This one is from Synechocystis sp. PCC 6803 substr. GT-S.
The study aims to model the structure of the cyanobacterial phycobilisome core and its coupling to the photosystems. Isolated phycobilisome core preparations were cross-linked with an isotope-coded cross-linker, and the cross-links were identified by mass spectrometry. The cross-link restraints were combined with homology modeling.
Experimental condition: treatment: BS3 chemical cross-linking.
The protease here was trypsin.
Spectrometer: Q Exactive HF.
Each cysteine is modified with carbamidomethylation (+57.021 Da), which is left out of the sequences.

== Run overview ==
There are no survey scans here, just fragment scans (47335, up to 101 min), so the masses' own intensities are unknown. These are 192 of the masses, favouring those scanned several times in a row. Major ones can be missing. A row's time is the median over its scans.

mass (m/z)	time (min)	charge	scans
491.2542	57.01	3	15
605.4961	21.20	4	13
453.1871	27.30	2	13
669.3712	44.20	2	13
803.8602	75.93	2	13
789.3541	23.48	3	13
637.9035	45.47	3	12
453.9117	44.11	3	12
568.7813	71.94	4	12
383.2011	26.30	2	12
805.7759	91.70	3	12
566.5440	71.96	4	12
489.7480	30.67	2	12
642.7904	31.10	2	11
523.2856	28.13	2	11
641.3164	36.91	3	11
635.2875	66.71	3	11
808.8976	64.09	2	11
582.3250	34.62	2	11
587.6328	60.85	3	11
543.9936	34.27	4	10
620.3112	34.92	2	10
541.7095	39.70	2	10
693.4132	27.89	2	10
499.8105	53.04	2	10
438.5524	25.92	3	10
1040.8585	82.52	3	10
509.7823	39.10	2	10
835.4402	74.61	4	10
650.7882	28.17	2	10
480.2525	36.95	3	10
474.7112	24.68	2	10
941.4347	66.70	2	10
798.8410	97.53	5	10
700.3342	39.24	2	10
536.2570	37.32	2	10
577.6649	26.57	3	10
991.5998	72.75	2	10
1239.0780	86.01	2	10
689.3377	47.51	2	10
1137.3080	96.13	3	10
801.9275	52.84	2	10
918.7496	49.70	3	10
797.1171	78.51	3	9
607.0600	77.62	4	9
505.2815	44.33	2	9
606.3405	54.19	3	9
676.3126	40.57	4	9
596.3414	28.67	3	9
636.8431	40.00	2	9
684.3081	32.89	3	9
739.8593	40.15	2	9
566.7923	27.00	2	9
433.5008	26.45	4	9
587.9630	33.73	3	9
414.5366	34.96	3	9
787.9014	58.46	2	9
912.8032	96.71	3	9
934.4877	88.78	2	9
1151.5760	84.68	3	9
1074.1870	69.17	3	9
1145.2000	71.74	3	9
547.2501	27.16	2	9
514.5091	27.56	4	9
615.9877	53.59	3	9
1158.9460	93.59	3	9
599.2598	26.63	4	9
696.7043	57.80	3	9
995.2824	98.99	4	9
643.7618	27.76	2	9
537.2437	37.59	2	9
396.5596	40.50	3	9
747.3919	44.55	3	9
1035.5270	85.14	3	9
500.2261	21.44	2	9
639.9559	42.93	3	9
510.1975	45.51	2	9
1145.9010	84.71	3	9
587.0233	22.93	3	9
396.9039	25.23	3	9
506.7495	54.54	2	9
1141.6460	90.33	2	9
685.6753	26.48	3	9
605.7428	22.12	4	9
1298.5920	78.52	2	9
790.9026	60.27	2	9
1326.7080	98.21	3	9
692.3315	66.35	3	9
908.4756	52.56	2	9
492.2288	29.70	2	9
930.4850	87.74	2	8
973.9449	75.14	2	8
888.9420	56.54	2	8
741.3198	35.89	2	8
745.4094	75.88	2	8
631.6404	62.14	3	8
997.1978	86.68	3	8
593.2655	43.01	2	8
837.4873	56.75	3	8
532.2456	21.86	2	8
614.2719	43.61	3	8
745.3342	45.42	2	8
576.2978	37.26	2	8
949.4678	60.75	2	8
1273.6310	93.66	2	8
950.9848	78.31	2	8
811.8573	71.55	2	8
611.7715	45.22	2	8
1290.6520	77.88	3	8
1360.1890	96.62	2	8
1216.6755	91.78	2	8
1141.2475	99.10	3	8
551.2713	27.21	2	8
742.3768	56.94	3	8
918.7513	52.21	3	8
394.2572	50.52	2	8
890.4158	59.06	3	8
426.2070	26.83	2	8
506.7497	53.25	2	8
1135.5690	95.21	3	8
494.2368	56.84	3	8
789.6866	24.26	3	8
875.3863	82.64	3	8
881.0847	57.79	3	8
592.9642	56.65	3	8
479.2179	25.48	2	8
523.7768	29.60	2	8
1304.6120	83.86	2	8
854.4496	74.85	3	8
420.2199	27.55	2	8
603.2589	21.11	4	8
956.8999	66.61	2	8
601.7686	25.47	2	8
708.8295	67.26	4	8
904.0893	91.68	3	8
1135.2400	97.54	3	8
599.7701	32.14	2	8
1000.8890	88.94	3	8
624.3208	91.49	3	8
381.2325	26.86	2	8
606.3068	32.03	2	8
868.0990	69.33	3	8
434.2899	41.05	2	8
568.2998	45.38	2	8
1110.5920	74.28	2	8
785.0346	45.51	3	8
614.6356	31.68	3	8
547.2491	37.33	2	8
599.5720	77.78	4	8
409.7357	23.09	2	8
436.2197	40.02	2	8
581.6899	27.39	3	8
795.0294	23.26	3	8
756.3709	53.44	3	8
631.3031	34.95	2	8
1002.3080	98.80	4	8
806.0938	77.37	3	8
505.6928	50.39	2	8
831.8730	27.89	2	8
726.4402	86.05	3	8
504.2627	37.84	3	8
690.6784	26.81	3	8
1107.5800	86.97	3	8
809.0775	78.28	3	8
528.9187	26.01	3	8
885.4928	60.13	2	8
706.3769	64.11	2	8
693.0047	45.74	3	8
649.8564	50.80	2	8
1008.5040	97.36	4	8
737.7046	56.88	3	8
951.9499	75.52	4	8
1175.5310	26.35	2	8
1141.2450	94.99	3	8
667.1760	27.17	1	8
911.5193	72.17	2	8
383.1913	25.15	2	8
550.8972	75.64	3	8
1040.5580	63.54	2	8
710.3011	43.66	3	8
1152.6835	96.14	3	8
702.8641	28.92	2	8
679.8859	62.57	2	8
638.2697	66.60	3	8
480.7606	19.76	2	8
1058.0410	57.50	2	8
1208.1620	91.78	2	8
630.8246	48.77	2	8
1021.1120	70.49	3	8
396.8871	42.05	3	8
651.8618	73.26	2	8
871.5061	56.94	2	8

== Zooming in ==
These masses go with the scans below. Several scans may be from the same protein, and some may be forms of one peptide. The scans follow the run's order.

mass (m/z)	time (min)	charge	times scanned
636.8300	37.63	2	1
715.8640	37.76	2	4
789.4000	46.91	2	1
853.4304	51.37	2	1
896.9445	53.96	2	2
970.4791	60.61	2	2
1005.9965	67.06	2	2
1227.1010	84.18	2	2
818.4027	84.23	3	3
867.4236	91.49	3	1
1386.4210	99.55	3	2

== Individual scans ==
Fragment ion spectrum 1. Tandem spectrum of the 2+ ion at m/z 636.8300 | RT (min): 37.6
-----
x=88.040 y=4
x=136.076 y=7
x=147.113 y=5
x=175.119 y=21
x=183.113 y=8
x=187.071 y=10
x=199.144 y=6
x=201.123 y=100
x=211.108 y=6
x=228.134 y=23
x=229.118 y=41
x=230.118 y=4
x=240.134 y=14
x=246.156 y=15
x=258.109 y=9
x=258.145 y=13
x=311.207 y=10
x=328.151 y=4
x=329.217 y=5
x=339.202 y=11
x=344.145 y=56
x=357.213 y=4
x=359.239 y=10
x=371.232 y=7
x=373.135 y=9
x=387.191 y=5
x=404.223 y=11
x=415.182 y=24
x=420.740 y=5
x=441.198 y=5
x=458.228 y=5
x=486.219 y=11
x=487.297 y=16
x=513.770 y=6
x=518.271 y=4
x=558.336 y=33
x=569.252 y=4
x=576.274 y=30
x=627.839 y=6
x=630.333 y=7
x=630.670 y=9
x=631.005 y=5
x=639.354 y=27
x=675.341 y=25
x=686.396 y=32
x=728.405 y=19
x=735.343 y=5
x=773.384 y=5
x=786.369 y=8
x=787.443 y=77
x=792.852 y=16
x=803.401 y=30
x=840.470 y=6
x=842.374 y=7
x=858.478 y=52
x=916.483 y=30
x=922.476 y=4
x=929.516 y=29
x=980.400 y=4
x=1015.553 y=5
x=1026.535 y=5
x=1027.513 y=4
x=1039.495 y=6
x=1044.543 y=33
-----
Top hit: DLDAATQAQLAR [99%]
Annotation:
a1	88.04
y1	175.12
int. DA	187.07
a2	201.12
b2-H2O	211.11
b2	229.12
y2	246.16
int. DAA	258.11
b3	344.15
y3	359.24
b4	415.18
y8-H2O^2	420.74
b5	486.22
y4	487.30
y10-H2O^2	513.77
y5	558.34
b6-H2O	569.25
y6	686.40
b8	786.37
y7	787.44
y8-H2O	840.47
y8	858.48
y9	929.52
y10-H2O	1026.54
b10	1027.51
y10	1044.54

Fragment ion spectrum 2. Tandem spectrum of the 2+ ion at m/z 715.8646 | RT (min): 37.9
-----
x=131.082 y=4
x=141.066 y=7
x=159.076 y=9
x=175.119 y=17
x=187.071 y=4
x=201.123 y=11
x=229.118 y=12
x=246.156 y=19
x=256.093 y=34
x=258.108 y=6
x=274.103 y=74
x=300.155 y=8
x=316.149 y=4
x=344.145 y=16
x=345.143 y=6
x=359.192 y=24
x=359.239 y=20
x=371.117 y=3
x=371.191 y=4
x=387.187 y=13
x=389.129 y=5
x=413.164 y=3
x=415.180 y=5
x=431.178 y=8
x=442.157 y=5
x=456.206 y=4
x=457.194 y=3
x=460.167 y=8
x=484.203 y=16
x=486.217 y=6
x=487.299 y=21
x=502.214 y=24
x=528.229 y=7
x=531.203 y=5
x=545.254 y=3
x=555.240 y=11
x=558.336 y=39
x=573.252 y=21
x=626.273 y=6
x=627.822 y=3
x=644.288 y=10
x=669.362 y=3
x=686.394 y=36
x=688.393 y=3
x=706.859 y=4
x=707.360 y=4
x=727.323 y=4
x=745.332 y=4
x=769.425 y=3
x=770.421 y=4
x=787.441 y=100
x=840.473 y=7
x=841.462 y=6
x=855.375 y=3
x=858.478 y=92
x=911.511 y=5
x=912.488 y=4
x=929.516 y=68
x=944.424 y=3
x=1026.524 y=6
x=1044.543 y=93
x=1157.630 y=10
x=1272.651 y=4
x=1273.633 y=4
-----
Against scan 1, the neutral mass is about 158.07 Da heavier. Recurring here: scan 1's y3, y4, y5, y6, y7, y8, y9 and y10. Moved by the same mass: scan 1's b2 to 387.19 (b4 here), b3 to 502.21 (b5 here), b4 to 573.25 (b6 here), b5 to 644.29 (b7 here), b8 to 944.42 (b10 here).
Top hit: ASDLDAATQAQLAR [99%]
Annotation:
a2	131.08
b2-H2O	141.07
b2	159.08
y1	175.12
int. DA	187.07
int. DL-CO	201.12
int. DL	229.12
y2	246.16
b3-H2O	256.09
int. DAA	258.11
b3	274.10
int. LDA	300.16
int. SDL	316.15
int. DLD	344.15
a4	359.19
y3	359.24
int. LDAA	371.19
b4	387.19
int. DLDA	415.18
int. SDLD	431.18
b5-H2O	484.20
y4	487.30
b5	502.21
a6	545.25
b6-H2O	555.24
y5	558.34
b6	573.25
b7-H2O	626.27
y12-H2O^2	627.82
b7	644.29
y6-NH3	669.36
y6	686.39
precursor-H2O^2	706.86
precursor-H2O^2 isotope	707.36
b8-H2O	727.32
b8	745.33
y7-H2O	769.43
y7-NH3	770.42
y7	787.44
y8-H2O	840.47
b9-H2O	855.38
y8	858.48
y9-H2O	911.51
y9-NH3	912.49
y9	929.52
b10	944.42
y10-H2O	1026.52
y10	1044.54
y11	1157.63
y12	1272.65

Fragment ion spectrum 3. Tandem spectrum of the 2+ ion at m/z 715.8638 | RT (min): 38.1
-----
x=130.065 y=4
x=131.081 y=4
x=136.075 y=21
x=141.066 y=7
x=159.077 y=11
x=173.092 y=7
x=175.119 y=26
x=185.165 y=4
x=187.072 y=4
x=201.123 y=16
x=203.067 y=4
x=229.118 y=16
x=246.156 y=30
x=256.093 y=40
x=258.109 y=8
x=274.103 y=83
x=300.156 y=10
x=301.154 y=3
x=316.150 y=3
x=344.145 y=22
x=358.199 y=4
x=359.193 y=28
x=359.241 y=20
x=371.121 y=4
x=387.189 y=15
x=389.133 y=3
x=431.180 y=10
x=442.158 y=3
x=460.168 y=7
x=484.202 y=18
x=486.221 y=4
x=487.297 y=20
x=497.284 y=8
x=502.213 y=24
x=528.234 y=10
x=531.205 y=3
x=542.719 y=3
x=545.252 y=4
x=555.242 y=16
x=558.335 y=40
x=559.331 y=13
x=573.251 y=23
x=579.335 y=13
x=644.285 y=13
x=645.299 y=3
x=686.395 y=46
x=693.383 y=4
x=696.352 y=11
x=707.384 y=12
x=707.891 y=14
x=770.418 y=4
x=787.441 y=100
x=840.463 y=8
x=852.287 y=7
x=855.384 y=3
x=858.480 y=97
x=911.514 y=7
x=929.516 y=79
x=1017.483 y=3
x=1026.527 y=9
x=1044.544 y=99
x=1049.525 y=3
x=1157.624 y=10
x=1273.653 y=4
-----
Same precursor as scan 2 and at about the same time. The peaks in common include scan 2's y4, y5, y6, y7, y8, y9, y10 and y11.
Top hit: ASDLDAATQAQLAR [99%]
Annotation:
a2	131.08
b2-H2O	141.07
b2	159.08
int. AT	173.09
y1	175.12
int. DA	187.07
int. DL-CO	201.12
int. SD	203.07
int. DL	229.12
y2	246.16
b3-H2O	256.09
int. DAA	258.11
b3	274.10
int. LDA	300.16
int. SDL	316.15
int. DLD	344.15
a4	359.19
y3	359.24
b4	387.19
int. SDLD	431.18
b5-H2O	484.20
y4	487.30
b5	502.21
a6	545.25
b6-H2O	555.24
y5	558.34
b6	573.25
b7	644.29
y6	686.40
y7-NH3	770.42
y7	787.44
y8-H2O	840.46
b9-H2O	855.38
y8	858.48
y9-H2O	911.51
y9	929.52
y10-H2O	1026.53
y10	1044.54
y11	1157.62

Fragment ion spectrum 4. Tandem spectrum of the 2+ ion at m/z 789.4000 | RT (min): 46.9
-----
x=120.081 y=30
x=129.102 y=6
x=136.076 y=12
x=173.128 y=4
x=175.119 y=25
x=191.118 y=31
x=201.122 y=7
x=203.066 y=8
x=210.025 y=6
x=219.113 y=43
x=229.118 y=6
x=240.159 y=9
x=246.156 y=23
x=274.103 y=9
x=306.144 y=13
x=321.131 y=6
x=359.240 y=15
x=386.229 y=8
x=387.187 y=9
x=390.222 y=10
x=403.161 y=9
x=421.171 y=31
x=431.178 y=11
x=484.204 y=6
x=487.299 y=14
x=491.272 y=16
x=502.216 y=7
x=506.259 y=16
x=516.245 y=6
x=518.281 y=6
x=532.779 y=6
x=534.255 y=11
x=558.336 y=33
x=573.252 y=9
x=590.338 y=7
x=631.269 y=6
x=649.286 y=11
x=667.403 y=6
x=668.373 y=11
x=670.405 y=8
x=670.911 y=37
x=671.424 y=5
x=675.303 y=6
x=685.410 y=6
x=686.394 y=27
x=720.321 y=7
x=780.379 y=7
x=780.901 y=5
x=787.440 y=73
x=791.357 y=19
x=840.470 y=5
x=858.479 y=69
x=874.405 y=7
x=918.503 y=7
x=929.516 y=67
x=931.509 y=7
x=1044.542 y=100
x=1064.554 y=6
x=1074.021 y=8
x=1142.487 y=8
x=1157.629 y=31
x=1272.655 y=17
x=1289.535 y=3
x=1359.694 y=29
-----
Compared with scan 2, this peptide measures about 147.07 Da heavier. The peaks in common include that scan's y5, y6, y7, y8, y9, y10, y11 and y12. Moved by the same mass: that scan's b2 to 306.14 (b3 here), b3 to 421.17 (b4 here), b4 to 534.26 (b5 here), b5 to 649.29 (b6 here), b6 to 720.32 (b7 here).
Top hit: FASDLDAATQAQLAR [99%]
Annotation:
F immonium	120.08
y1	175.12
a2	191.12
int. DL-CO	201.12
int. SD	203.07
b2	219.11
int. DL	229.12
y2	246.16
int. ASD	274.10
b3	306.14
y3	359.24
int. ASDL	387.19
b4-H2O	403.16
b4	421.17
int. SDLD	431.18
y4	487.30
a5	506.26
b5-H2O	516.25
b5	534.26
y5	558.34
b6-H2O	631.27
b6	649.29
y6	686.39
b7	720.32
y7	787.44
b8	791.36
y8-H2O	840.47
y8	858.48
y9	929.52
y10	1044.54
y11	1157.63
y12	1272.66
y13	1359.69

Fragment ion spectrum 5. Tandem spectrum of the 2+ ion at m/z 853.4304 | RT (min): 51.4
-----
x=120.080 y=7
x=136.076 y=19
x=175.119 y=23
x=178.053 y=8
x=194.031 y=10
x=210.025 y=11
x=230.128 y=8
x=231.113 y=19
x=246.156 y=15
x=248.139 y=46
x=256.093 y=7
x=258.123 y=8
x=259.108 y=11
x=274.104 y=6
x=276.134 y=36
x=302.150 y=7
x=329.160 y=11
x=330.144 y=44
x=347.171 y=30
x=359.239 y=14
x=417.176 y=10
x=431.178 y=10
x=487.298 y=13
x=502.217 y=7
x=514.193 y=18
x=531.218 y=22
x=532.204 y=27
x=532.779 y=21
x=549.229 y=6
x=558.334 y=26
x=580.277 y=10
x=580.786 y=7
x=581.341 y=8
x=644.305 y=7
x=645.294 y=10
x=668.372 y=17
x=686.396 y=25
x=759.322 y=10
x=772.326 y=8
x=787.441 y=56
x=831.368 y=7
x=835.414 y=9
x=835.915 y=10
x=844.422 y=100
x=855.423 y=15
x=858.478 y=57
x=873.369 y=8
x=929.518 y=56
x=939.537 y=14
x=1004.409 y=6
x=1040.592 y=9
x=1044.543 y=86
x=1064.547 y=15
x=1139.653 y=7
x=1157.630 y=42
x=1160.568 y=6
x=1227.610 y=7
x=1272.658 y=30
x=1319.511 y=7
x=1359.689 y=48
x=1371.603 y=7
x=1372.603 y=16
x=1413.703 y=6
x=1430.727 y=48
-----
Relative to scan 4, the neutral mass is about 128.06 Da heavier. Shared peaks include that scan's y6, y7, y8, y9, y10, y11, y12 and y13. Shifted by that mass: that scan's b2 to 347.17 (b3 here), b4 to 549.23 (b5 here).
Top hit: QFASDLDAATQAQLAR [99%]
Annotation:
F immonium	120.08
y1	175.12
y2	246.16
a2	248.14
int. ASD-H2O	256.09
b2-H2O	258.12
b2-NH3	259.11
int. ASD	274.10
b2	276.13
b3-H2O	329.16
b3-NH3	330.14
b3	347.17
y3	359.24
b4-NH3	417.18
int. SDLD	431.18
y4	487.30
b5-H2O	531.22
b5-NH3	532.20
b5	549.23
y5	558.33
b6-H2O	644.31
b6-NH3	645.29
y6	686.40
y7	787.44
precursor-H2O^2	844.42
y8	858.48
y9	929.52
y10	1044.54
y11	1157.63
y12	1272.66
y13	1359.69
y14-NH3	1413.70
y14	1430.73

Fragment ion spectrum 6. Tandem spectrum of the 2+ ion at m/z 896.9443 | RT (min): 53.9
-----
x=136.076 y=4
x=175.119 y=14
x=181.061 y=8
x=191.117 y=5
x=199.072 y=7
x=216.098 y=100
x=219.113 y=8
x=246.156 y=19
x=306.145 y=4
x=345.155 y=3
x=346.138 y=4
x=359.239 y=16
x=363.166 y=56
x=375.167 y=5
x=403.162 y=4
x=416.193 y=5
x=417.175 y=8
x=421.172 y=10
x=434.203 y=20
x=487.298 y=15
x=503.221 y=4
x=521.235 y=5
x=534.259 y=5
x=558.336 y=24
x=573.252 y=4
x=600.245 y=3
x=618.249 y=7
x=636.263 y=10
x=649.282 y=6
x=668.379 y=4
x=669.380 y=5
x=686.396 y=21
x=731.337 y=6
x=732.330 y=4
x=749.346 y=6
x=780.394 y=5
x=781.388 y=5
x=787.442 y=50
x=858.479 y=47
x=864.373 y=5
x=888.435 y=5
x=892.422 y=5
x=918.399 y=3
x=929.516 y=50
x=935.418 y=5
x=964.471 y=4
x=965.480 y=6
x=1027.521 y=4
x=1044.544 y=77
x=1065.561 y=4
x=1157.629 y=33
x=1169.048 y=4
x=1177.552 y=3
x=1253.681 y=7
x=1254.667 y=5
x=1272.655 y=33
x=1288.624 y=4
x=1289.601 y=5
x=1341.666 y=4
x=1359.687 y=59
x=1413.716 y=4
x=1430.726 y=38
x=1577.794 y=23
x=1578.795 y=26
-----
Compared with scan 5, this peptide measures about 87.03 Da heavier. Shared peaks include that scan's y7, y8, y9, y10, y11, y12, y13 and y14. Moved by the same mass: scan 5's b2 to 363.17 (b3 here), b3 to 434.20 (b4 here), b5 to 636.26 (b6 here).
Top hit: SQFASDLDAATQAQLAR [99%]
Annotation:
y1	175.12
int. FA-CO	191.12
b2-NH3	199.07
b2	216.10
int. FA	219.11
y2	246.16
int. FAS	306.15
b3-H2O	345.16
b3-NH3	346.14
y3	359.24
b3	363.17
b4-H2O	416.19
b4-NH3	417.18
int. FASD	421.17
b4	434.20
y4	487.30
b5-H2O	503.22
b5	521.24
y5	558.34
b6-H2O	618.25
b6	636.26
y6	686.40
b7-H2O	731.34
b7	749.35
y15-H2O^2	780.39
y7	787.44
y8	858.48
b8	864.37
precursor-NH3^2	888.44
y9	929.52
b9	935.42
y10-NH3	1027.52
y10	1044.54
y11	1157.63
y12	1272.66
y13-H2O	1341.67
y13	1359.69
y14	1430.73
y15	1577.79
y15 isotope	1578.80

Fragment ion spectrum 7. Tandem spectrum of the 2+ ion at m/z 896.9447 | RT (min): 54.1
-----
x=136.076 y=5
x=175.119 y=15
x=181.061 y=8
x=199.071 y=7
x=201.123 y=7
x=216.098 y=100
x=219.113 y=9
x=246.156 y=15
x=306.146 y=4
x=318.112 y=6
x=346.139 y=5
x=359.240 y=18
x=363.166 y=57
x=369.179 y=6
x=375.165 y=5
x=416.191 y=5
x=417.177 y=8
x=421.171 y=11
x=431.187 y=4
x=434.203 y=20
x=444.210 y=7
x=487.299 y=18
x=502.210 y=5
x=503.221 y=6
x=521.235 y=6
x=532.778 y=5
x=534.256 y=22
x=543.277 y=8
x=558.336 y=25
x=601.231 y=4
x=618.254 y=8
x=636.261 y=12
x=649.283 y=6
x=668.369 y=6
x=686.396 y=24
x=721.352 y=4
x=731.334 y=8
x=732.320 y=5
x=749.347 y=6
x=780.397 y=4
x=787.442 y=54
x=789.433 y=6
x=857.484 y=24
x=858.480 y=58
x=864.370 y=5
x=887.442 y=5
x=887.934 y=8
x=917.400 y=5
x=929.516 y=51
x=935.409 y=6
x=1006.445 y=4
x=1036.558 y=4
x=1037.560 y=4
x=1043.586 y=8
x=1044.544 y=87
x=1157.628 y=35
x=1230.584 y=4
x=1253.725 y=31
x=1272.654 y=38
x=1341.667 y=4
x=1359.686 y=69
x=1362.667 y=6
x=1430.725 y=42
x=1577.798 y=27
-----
Same precursor as scan 6 and at about the same time. Recurring here: that scan's y8, y9, y10, y11, y12, y13, y14 and y15.
Top hit: SQFASDLDAATQAQLAR [99%]
Annotation:
y1	175.12
b2-NH3	199.07
b2	216.10
int. FA	219.11
y2	246.16
int. FAS	306.15
b3-NH3	346.14
y3	359.24
b3	363.17
b4-H2O	416.19
b4-NH3	417.18
int. FASD	421.17
b4	434.20
y4	487.30
b5-H2O	503.22
b5	521.24
y5	558.34
b6-H2O	618.25
b6	636.26
y6	686.40
a7	721.35
b7-H2O	731.33
b7-NH3	732.32
b7	749.35
y15-H2O^2	780.40
y7	787.44
y8	858.48
b8	864.37
precursor-H2O^2	887.93
b9-H2O	917.40
y9	929.52
b9	935.41
b10	1006.45
y10	1044.54
y11	1157.63
y12	1272.65
y13-H2O	1341.67
y13	1359.69
y14	1430.73
y15	1577.80

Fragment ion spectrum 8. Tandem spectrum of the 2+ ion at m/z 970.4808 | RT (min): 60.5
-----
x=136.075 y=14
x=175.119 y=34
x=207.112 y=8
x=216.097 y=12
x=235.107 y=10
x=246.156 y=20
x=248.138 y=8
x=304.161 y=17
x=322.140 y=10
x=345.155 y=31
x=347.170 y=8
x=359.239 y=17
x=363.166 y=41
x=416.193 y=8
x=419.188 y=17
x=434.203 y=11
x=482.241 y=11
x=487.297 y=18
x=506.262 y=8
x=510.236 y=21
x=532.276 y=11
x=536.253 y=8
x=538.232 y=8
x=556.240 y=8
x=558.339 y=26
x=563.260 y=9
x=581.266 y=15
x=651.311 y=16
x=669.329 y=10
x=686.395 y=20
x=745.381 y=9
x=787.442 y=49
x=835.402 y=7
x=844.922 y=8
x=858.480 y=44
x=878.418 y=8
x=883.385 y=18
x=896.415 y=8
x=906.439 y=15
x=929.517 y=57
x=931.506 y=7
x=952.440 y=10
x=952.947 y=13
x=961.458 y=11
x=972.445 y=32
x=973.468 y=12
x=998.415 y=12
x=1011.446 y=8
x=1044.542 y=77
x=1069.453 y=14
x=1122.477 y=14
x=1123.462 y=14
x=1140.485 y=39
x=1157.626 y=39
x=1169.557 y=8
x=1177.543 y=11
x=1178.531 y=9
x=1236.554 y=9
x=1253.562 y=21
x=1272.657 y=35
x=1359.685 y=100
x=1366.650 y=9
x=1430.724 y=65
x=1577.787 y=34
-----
Compared with scan 7, this peptide measures about 147.07 Da heavier. Shared peaks include that scan's y8, y9, y10, y11, y12, y13, y14 and y15. Shifted by that mass: scan 7's b2 to 363.17 (b3 here), b3 to 510.24 (b4 here), b4 to 581.27 (b5 here), b7 to 896.42 (b8 here), b8 to 1011.45 (b9 here).
Top hit: FSQFASDLDAATQAQLAR [99%]
Annotation:
y1	175.12
a2	207.11
int. SQ	216.10
b2	235.11
y2	246.16
b3-H2O	345.16
int. QFA	347.17
y3	359.24
b3	363.17
int. SQFA	434.20
a4	482.24
y4	487.30
b4	510.24
y5	558.34
b5-H2O	563.26
b5	581.27
y6	686.40
y7	787.44
y16-NH3^2	844.92
y8	858.48
b8	896.42
y9	929.52
b9	1011.45
y10	1044.54
y11	1157.63
b12-H2O	1236.55
y12	1272.66
y13	1359.69
y14	1430.72
y15	1577.79

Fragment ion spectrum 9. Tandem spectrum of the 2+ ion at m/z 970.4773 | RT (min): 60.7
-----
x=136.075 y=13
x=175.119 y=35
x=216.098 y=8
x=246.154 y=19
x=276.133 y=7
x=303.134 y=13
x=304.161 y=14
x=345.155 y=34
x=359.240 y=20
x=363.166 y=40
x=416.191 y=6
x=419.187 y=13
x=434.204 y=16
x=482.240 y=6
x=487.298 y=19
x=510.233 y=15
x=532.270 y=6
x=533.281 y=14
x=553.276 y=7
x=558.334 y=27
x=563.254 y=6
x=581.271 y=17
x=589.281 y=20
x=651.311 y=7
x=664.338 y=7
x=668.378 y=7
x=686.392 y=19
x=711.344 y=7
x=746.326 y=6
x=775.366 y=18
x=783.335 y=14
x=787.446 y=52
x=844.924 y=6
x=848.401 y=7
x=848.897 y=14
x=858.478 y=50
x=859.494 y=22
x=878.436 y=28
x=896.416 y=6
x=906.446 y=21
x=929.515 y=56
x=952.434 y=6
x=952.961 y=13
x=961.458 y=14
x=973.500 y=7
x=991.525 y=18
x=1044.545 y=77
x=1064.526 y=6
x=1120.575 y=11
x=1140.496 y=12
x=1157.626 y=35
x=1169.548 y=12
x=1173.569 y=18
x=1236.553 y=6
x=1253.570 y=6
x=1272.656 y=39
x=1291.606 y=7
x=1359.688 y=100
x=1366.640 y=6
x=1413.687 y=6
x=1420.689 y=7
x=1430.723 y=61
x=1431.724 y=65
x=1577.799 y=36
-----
Same precursor as scan 8 and at about the same time. The peaks in common include that scan's y8, y9, y10, y11, y12, y13, y14 and y15.
Top hit: FSQFASDLDAATQAQLAR [99%]
Annotation:
y1	175.12
int. SQ	216.10
y2	246.15
int. QF	276.13
b3-H2O	345.16
y3	359.24
b3	363.17
int. SQFA	434.20
a4	482.24
y4	487.30
b4	510.23
a5	553.28
y5	558.33
b5	581.27
y6	686.39
b7	783.34
y7	787.45
y16-NH3^2	844.92
y8	858.48
b8	896.42
y9	929.52
y10	1044.55
y11	1157.63
b12-H2O	1236.55
y12	1272.66
y13	1359.69
y14-NH3	1413.69
y14	1430.72
y14 isotope	1431.72
y15	1577.80

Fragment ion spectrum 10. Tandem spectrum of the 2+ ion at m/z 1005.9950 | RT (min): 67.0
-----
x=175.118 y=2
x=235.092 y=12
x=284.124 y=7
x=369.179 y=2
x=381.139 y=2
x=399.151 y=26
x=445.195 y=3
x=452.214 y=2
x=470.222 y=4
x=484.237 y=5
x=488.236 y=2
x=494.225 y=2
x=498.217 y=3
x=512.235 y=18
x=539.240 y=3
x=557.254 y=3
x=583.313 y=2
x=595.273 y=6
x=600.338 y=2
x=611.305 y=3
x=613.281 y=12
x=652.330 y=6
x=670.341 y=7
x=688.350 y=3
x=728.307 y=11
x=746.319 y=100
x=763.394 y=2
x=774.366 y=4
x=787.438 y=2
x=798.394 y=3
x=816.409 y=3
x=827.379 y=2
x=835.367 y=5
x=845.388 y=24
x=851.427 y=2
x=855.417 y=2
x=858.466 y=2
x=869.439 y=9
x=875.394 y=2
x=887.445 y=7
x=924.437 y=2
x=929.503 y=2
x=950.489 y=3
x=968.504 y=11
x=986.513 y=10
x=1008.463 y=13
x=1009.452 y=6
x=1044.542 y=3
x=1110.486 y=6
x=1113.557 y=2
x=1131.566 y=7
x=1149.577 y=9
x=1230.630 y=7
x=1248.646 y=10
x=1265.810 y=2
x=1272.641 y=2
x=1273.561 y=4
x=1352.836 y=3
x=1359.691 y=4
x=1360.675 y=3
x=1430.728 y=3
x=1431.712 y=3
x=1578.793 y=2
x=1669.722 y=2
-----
Relative to scan 8, this peptide measures about 71.03 Da heavier. Shared peaks include scan 8's y1, y7, y8, y9, y10, y12, y13 and y14.
Top hit: AFSQFASDLDAATQAQLAR [85%]
Annotation:
y1	175.12
y7	787.44
y8	858.47
y9	929.50
y10	1044.54
y12	1272.64
y13	1359.69
y14	1430.73

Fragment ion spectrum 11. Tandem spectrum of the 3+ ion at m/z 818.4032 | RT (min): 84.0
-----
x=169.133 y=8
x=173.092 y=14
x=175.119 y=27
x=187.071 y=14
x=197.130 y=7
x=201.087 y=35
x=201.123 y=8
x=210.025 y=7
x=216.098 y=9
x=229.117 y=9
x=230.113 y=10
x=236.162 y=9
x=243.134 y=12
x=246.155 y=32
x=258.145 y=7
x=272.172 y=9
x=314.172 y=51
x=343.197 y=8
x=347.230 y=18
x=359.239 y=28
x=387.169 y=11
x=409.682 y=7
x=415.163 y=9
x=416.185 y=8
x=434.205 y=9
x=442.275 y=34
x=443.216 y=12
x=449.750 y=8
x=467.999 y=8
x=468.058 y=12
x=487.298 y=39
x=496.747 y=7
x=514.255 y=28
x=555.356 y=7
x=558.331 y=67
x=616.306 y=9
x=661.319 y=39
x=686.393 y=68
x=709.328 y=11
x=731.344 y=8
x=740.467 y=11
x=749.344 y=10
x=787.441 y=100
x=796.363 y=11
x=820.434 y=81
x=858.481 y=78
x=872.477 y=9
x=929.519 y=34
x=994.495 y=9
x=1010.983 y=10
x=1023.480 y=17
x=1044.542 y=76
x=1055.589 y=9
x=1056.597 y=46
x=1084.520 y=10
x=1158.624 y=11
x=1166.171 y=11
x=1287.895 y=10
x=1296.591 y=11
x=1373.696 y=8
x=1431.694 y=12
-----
Compared with scan 10, the neutral mass is about 442.21 Da heavier. Recurring here: that scan's y1, y7, y8, y9 and y10.
Top hit: AELEAFSQFASDLDAATQAQLAR [99%]
Annotation:
a2	173.09
y1	175.12
int. DA	187.07
b2	201.09
int. DL-CO	201.12
int. SQ	216.10
int. DL	229.12
int. TQ	230.11
int. EL	243.13
y2	246.16
b3	314.17
y3	359.24
int. AFSQ	434.21
b4	443.22
y4	487.30
b5	514.26
y5	558.33
b6	661.32
y6	686.39
y7	787.44
y8	858.48
y9	929.52
b9	1023.48
y10	1044.54
b12	1296.59

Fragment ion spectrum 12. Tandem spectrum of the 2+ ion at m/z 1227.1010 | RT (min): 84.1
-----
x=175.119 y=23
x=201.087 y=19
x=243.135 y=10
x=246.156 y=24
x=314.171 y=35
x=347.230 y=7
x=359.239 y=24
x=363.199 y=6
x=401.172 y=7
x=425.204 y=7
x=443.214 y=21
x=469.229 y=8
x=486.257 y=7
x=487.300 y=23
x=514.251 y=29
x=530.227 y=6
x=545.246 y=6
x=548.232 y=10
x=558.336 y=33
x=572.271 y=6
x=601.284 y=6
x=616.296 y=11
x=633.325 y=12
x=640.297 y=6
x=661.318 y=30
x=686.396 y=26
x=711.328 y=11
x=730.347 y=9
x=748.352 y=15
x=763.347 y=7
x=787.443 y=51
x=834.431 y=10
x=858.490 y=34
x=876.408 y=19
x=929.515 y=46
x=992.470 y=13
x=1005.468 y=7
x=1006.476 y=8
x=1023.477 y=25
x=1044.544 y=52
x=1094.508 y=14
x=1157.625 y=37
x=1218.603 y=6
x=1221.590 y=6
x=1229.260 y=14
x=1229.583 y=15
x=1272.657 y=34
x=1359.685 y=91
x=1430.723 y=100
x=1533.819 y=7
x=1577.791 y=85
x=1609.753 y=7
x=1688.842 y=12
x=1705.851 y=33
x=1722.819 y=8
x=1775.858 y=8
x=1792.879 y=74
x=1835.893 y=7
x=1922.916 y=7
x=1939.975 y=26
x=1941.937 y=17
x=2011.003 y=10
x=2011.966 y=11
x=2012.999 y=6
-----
The same neutral mass as scan 11, at another charge and at about the same time. The peaks in common include that scan's y2, y3, y4, y5, y6, y7, y9 and y10.
Top hit: AELEAFSQFASDLDAATQAQLAR [99%]
Annotation:
y1	175.12
b2	201.09
int. EL	243.14
y2	246.16
b3	314.17
y3	359.24
b4-H2O	425.20
b4	443.21
a5	486.26
y4	487.30
b5	514.25
y5	558.34
a6	633.33
b6	661.32
y6	686.40
b7-H2O	730.35
b7	748.35
y7	787.44
b8	876.41
y9	929.52
b9-H2O	1005.47
b9-H2O isotope	1006.48
b9	1023.48
y10	1044.54
b10	1094.51
y11	1157.63
y12	1272.66
y13	1359.69
y14	1430.72
y15	1577.79
y16	1705.85
y17-NH3	1775.86
y17	1792.88
y18-NH3	1922.92
y19	2011.00

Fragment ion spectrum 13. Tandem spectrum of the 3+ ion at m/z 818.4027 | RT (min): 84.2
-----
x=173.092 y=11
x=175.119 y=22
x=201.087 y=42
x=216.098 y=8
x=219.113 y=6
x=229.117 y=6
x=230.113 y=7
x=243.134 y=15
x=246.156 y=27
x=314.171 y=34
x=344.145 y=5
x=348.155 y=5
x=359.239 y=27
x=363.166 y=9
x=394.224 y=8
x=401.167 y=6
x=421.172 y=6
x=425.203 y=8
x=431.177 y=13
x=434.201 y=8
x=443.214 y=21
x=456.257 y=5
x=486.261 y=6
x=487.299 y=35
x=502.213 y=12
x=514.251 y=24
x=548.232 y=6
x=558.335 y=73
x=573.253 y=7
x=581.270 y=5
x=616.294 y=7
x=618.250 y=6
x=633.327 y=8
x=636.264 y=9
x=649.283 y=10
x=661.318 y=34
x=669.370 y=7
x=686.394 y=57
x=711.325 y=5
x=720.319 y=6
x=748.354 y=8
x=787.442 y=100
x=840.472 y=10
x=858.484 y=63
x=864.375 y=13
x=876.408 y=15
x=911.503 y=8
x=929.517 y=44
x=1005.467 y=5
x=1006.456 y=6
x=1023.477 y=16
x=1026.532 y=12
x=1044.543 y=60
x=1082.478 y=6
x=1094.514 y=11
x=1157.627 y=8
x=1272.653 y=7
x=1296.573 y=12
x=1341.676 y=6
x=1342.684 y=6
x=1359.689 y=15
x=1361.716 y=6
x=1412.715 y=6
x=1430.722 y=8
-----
Same neutral mass as scan 12, at another charge and at about the same time. Recurring here: that scan's y6, y7, y9, y10, y11, y12, y13 and y14.
Top hit: AELEAFSQFASDLDAATQAQLAR [99%]
Annotation:
a2	173.09
y1	175.12
b2	201.09
int. SQ	216.10
int. AF	219.11
int. DL	229.12
int. TQ	230.11
int. EL	243.13
y2	246.16
b3	314.17
int. DLD	344.15
int. EAF	348.16
y3	359.24
int. FSQ	363.17
y7^2	394.22
int. FASD	421.17
b4-H2O	425.20
int. SDLD	431.18
int. AFSQ	434.20
b4	443.21
y9-H2O^2	456.26
y4	487.30
b5	514.25
y5	558.34
a6	633.33
b6	661.32
y6-NH3	669.37
y6	686.39
b7	748.35
y7	787.44
y8-H2O	840.47
y8	858.48
b8	876.41
y9-H2O	911.50
y9	929.52
b9-H2O	1005.47
b9-NH3	1006.46
b9	1023.48
y10-H2O	1026.53
y10	1044.54
b10	1094.51
y11	1157.63
y12	1272.65
b12	1296.57
y13-H2O	1341.68
y13-H2O isotope	1342.68
y13	1359.69
y14-H2O	1412.72
y14	1430.72

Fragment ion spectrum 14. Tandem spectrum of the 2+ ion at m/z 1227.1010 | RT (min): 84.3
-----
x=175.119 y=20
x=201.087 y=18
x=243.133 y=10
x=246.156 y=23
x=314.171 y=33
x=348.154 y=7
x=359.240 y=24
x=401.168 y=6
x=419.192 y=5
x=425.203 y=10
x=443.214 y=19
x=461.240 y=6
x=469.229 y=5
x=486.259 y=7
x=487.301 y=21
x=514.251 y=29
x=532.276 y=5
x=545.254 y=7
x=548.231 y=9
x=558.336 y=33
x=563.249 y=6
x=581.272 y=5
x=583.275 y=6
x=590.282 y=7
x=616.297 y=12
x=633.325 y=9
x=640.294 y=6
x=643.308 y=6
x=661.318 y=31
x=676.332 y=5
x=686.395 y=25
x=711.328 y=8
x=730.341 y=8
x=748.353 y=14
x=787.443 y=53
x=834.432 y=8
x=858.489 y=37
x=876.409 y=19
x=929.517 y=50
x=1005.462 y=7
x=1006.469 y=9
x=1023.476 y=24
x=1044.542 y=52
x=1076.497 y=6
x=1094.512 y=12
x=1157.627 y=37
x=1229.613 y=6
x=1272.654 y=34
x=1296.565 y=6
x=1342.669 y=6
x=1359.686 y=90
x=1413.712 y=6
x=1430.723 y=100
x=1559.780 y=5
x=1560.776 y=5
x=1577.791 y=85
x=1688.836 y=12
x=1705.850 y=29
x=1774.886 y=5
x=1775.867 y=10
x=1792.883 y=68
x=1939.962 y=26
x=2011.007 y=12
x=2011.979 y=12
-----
Same precursor as scan 12 and at about the same time. Shared peaks include that scan's y10, y11, y12, y13, y14, y15, y16 and y17.
Top hit: AELEAFSQFASDLDAATQAQLAR [99%]
Annotation:
y1	175.12
b2	201.09
int. EL	243.13
y2	246.16
b3	314.17
int. EAF	348.15
y3	359.24
b4-H2O	425.20
b4	443.21
int. LEAF	461.24
a5	486.26
y4	487.30
b5	514.25
y5	558.34
a6	633.33
b6-H2O	643.31
b6	661.32
y6	686.40
b7-H2O	730.34
b7	748.35
y7	787.44
b8	876.41
y9	929.52
b9-H2O	1005.46
b9	1023.48
y10	1044.54
b10-H2O	1076.50
b10	1094.51
y11	1157.63
y12	1272.65
b12	1296.57
y13-NH3	1342.67
y13	1359.69
y14	1430.72
y15-H2O	1559.78
y15-NH3	1560.78
y15	1577.79
y16-NH3	1688.84
y16	1705.85
y17-H2O	1774.89
y17-NH3	1775.87
y17	1792.88
y18	1939.96

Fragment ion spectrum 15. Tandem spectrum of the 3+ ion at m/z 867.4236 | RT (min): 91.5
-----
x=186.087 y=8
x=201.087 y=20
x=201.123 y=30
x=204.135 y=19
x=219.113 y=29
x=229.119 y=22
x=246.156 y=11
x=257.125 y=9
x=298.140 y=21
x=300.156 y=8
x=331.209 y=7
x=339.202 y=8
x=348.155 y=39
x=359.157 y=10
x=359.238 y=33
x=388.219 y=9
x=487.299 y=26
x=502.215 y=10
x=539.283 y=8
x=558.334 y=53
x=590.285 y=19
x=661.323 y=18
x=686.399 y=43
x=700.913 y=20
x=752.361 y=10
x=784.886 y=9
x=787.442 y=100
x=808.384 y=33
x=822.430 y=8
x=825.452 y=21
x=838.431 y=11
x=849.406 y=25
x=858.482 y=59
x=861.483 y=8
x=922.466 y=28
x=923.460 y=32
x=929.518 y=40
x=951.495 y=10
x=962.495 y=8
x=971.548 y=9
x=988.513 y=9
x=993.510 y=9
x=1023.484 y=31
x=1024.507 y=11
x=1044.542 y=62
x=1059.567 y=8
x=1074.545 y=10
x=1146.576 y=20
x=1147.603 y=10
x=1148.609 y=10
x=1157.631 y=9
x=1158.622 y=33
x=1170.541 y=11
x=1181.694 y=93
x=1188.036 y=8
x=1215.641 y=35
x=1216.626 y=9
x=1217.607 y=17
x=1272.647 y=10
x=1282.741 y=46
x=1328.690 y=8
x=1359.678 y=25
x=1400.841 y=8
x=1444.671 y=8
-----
Against scan 11, the neutral mass is about 147.06 Da heavier. The peaks in common include that scan's y3, y4, y5, y6, y7, y8, y9 and y10. Shifted by that mass: that scan's b2 to 348.16 (b3 here), b4 to 590.29 (b5 here), b5 to 661.32 (b6 here), b6 to 808.38 (b7 here), b9 to 1170.54 (b10 here).
Top hit: FAELEAFSQFASDLDAATQAQLAR [99%]
Annotation:
int. AE	201.09
int. DL-CO	201.12
b2	219.11
int. DL	229.12
y2	246.16
int. LDA	300.16
b3	348.16
int. DAAT	359.16
y3	359.24
y4	487.30
y5	558.33
b5	590.29
b6	661.32
y6	686.40
y7	787.44
b7	808.38
y8	858.48
y9	929.52
b9	1023.48
y10	1044.54
y11	1157.63
b10	1170.54
y12	1272.65
y13	1359.68

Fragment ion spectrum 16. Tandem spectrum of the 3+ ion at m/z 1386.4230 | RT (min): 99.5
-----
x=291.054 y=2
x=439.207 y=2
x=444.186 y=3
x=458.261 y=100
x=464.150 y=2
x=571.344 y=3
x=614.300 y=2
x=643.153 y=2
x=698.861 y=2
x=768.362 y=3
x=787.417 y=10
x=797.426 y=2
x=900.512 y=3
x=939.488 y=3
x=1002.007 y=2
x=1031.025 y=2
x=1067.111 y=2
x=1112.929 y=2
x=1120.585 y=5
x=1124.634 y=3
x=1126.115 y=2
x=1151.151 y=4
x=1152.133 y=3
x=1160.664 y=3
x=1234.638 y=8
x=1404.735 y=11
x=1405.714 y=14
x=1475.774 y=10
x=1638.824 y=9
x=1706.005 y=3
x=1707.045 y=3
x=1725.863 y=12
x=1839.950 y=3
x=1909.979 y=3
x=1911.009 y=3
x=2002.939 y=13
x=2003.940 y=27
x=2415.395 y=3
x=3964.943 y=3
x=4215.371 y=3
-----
Top hit: LRQLLKQPENSPLSVWEQVAISYAGLNGYIDTIPVDK isolated at M+2 [80%]; or LRQLLKQPEN(deam)SPLSVWEQVAISYAGLNGYIDTIPVDK isolated at M+1 [5%]
The 1 Da shift has two readings: isotope or deamidation.
Annotation for the leading candidate:
int. WEQ	444.19
y4	458.26
y5	571.34
y7	787.42
y8	900.51
y10	1120.59
y11	1234.64
y13	1404.74
y14	1475.77
y15	1638.82
y16	1725.86
y18	1909.98

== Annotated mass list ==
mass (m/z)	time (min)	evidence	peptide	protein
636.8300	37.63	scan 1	DLDAATQAQLAR	atpA
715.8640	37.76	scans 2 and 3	ASDLDAATQAQLAR	atpA
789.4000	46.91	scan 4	FASDLDAATQAQLAR	atpA
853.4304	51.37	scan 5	QFASDLDAATQAQLAR	atpA
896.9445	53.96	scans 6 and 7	SQFASDLDAATQAQLAR	atpA
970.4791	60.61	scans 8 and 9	FSQFASDLDAATQAQLAR	atpA
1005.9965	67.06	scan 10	AFSQFASDLDAATQAQLAR	atpA
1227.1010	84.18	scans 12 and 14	AELEAFSQFASDLDAATQAQLAR	atpA
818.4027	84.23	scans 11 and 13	AELEAFSQFASDLDAATQAQLAR	atpA
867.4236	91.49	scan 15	FAELEAFSQFASDLDAATQAQLAR	atpA
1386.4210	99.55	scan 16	LRQLLKQPENSPLSVWEQVAISYAGLNGYIDTIPVDK isolated at M+2 (uncertain)	atpA

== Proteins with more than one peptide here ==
- Scans 1, 2, 3, 4, 5, 6, 7, 8, 9, 10, 11, 12, 13, 14, 15 and 16: 10 peptides of ATP synthase subunit alpha (atpA, P27179). These scans cover residues 390-413 and 417-453 of its 503 residues.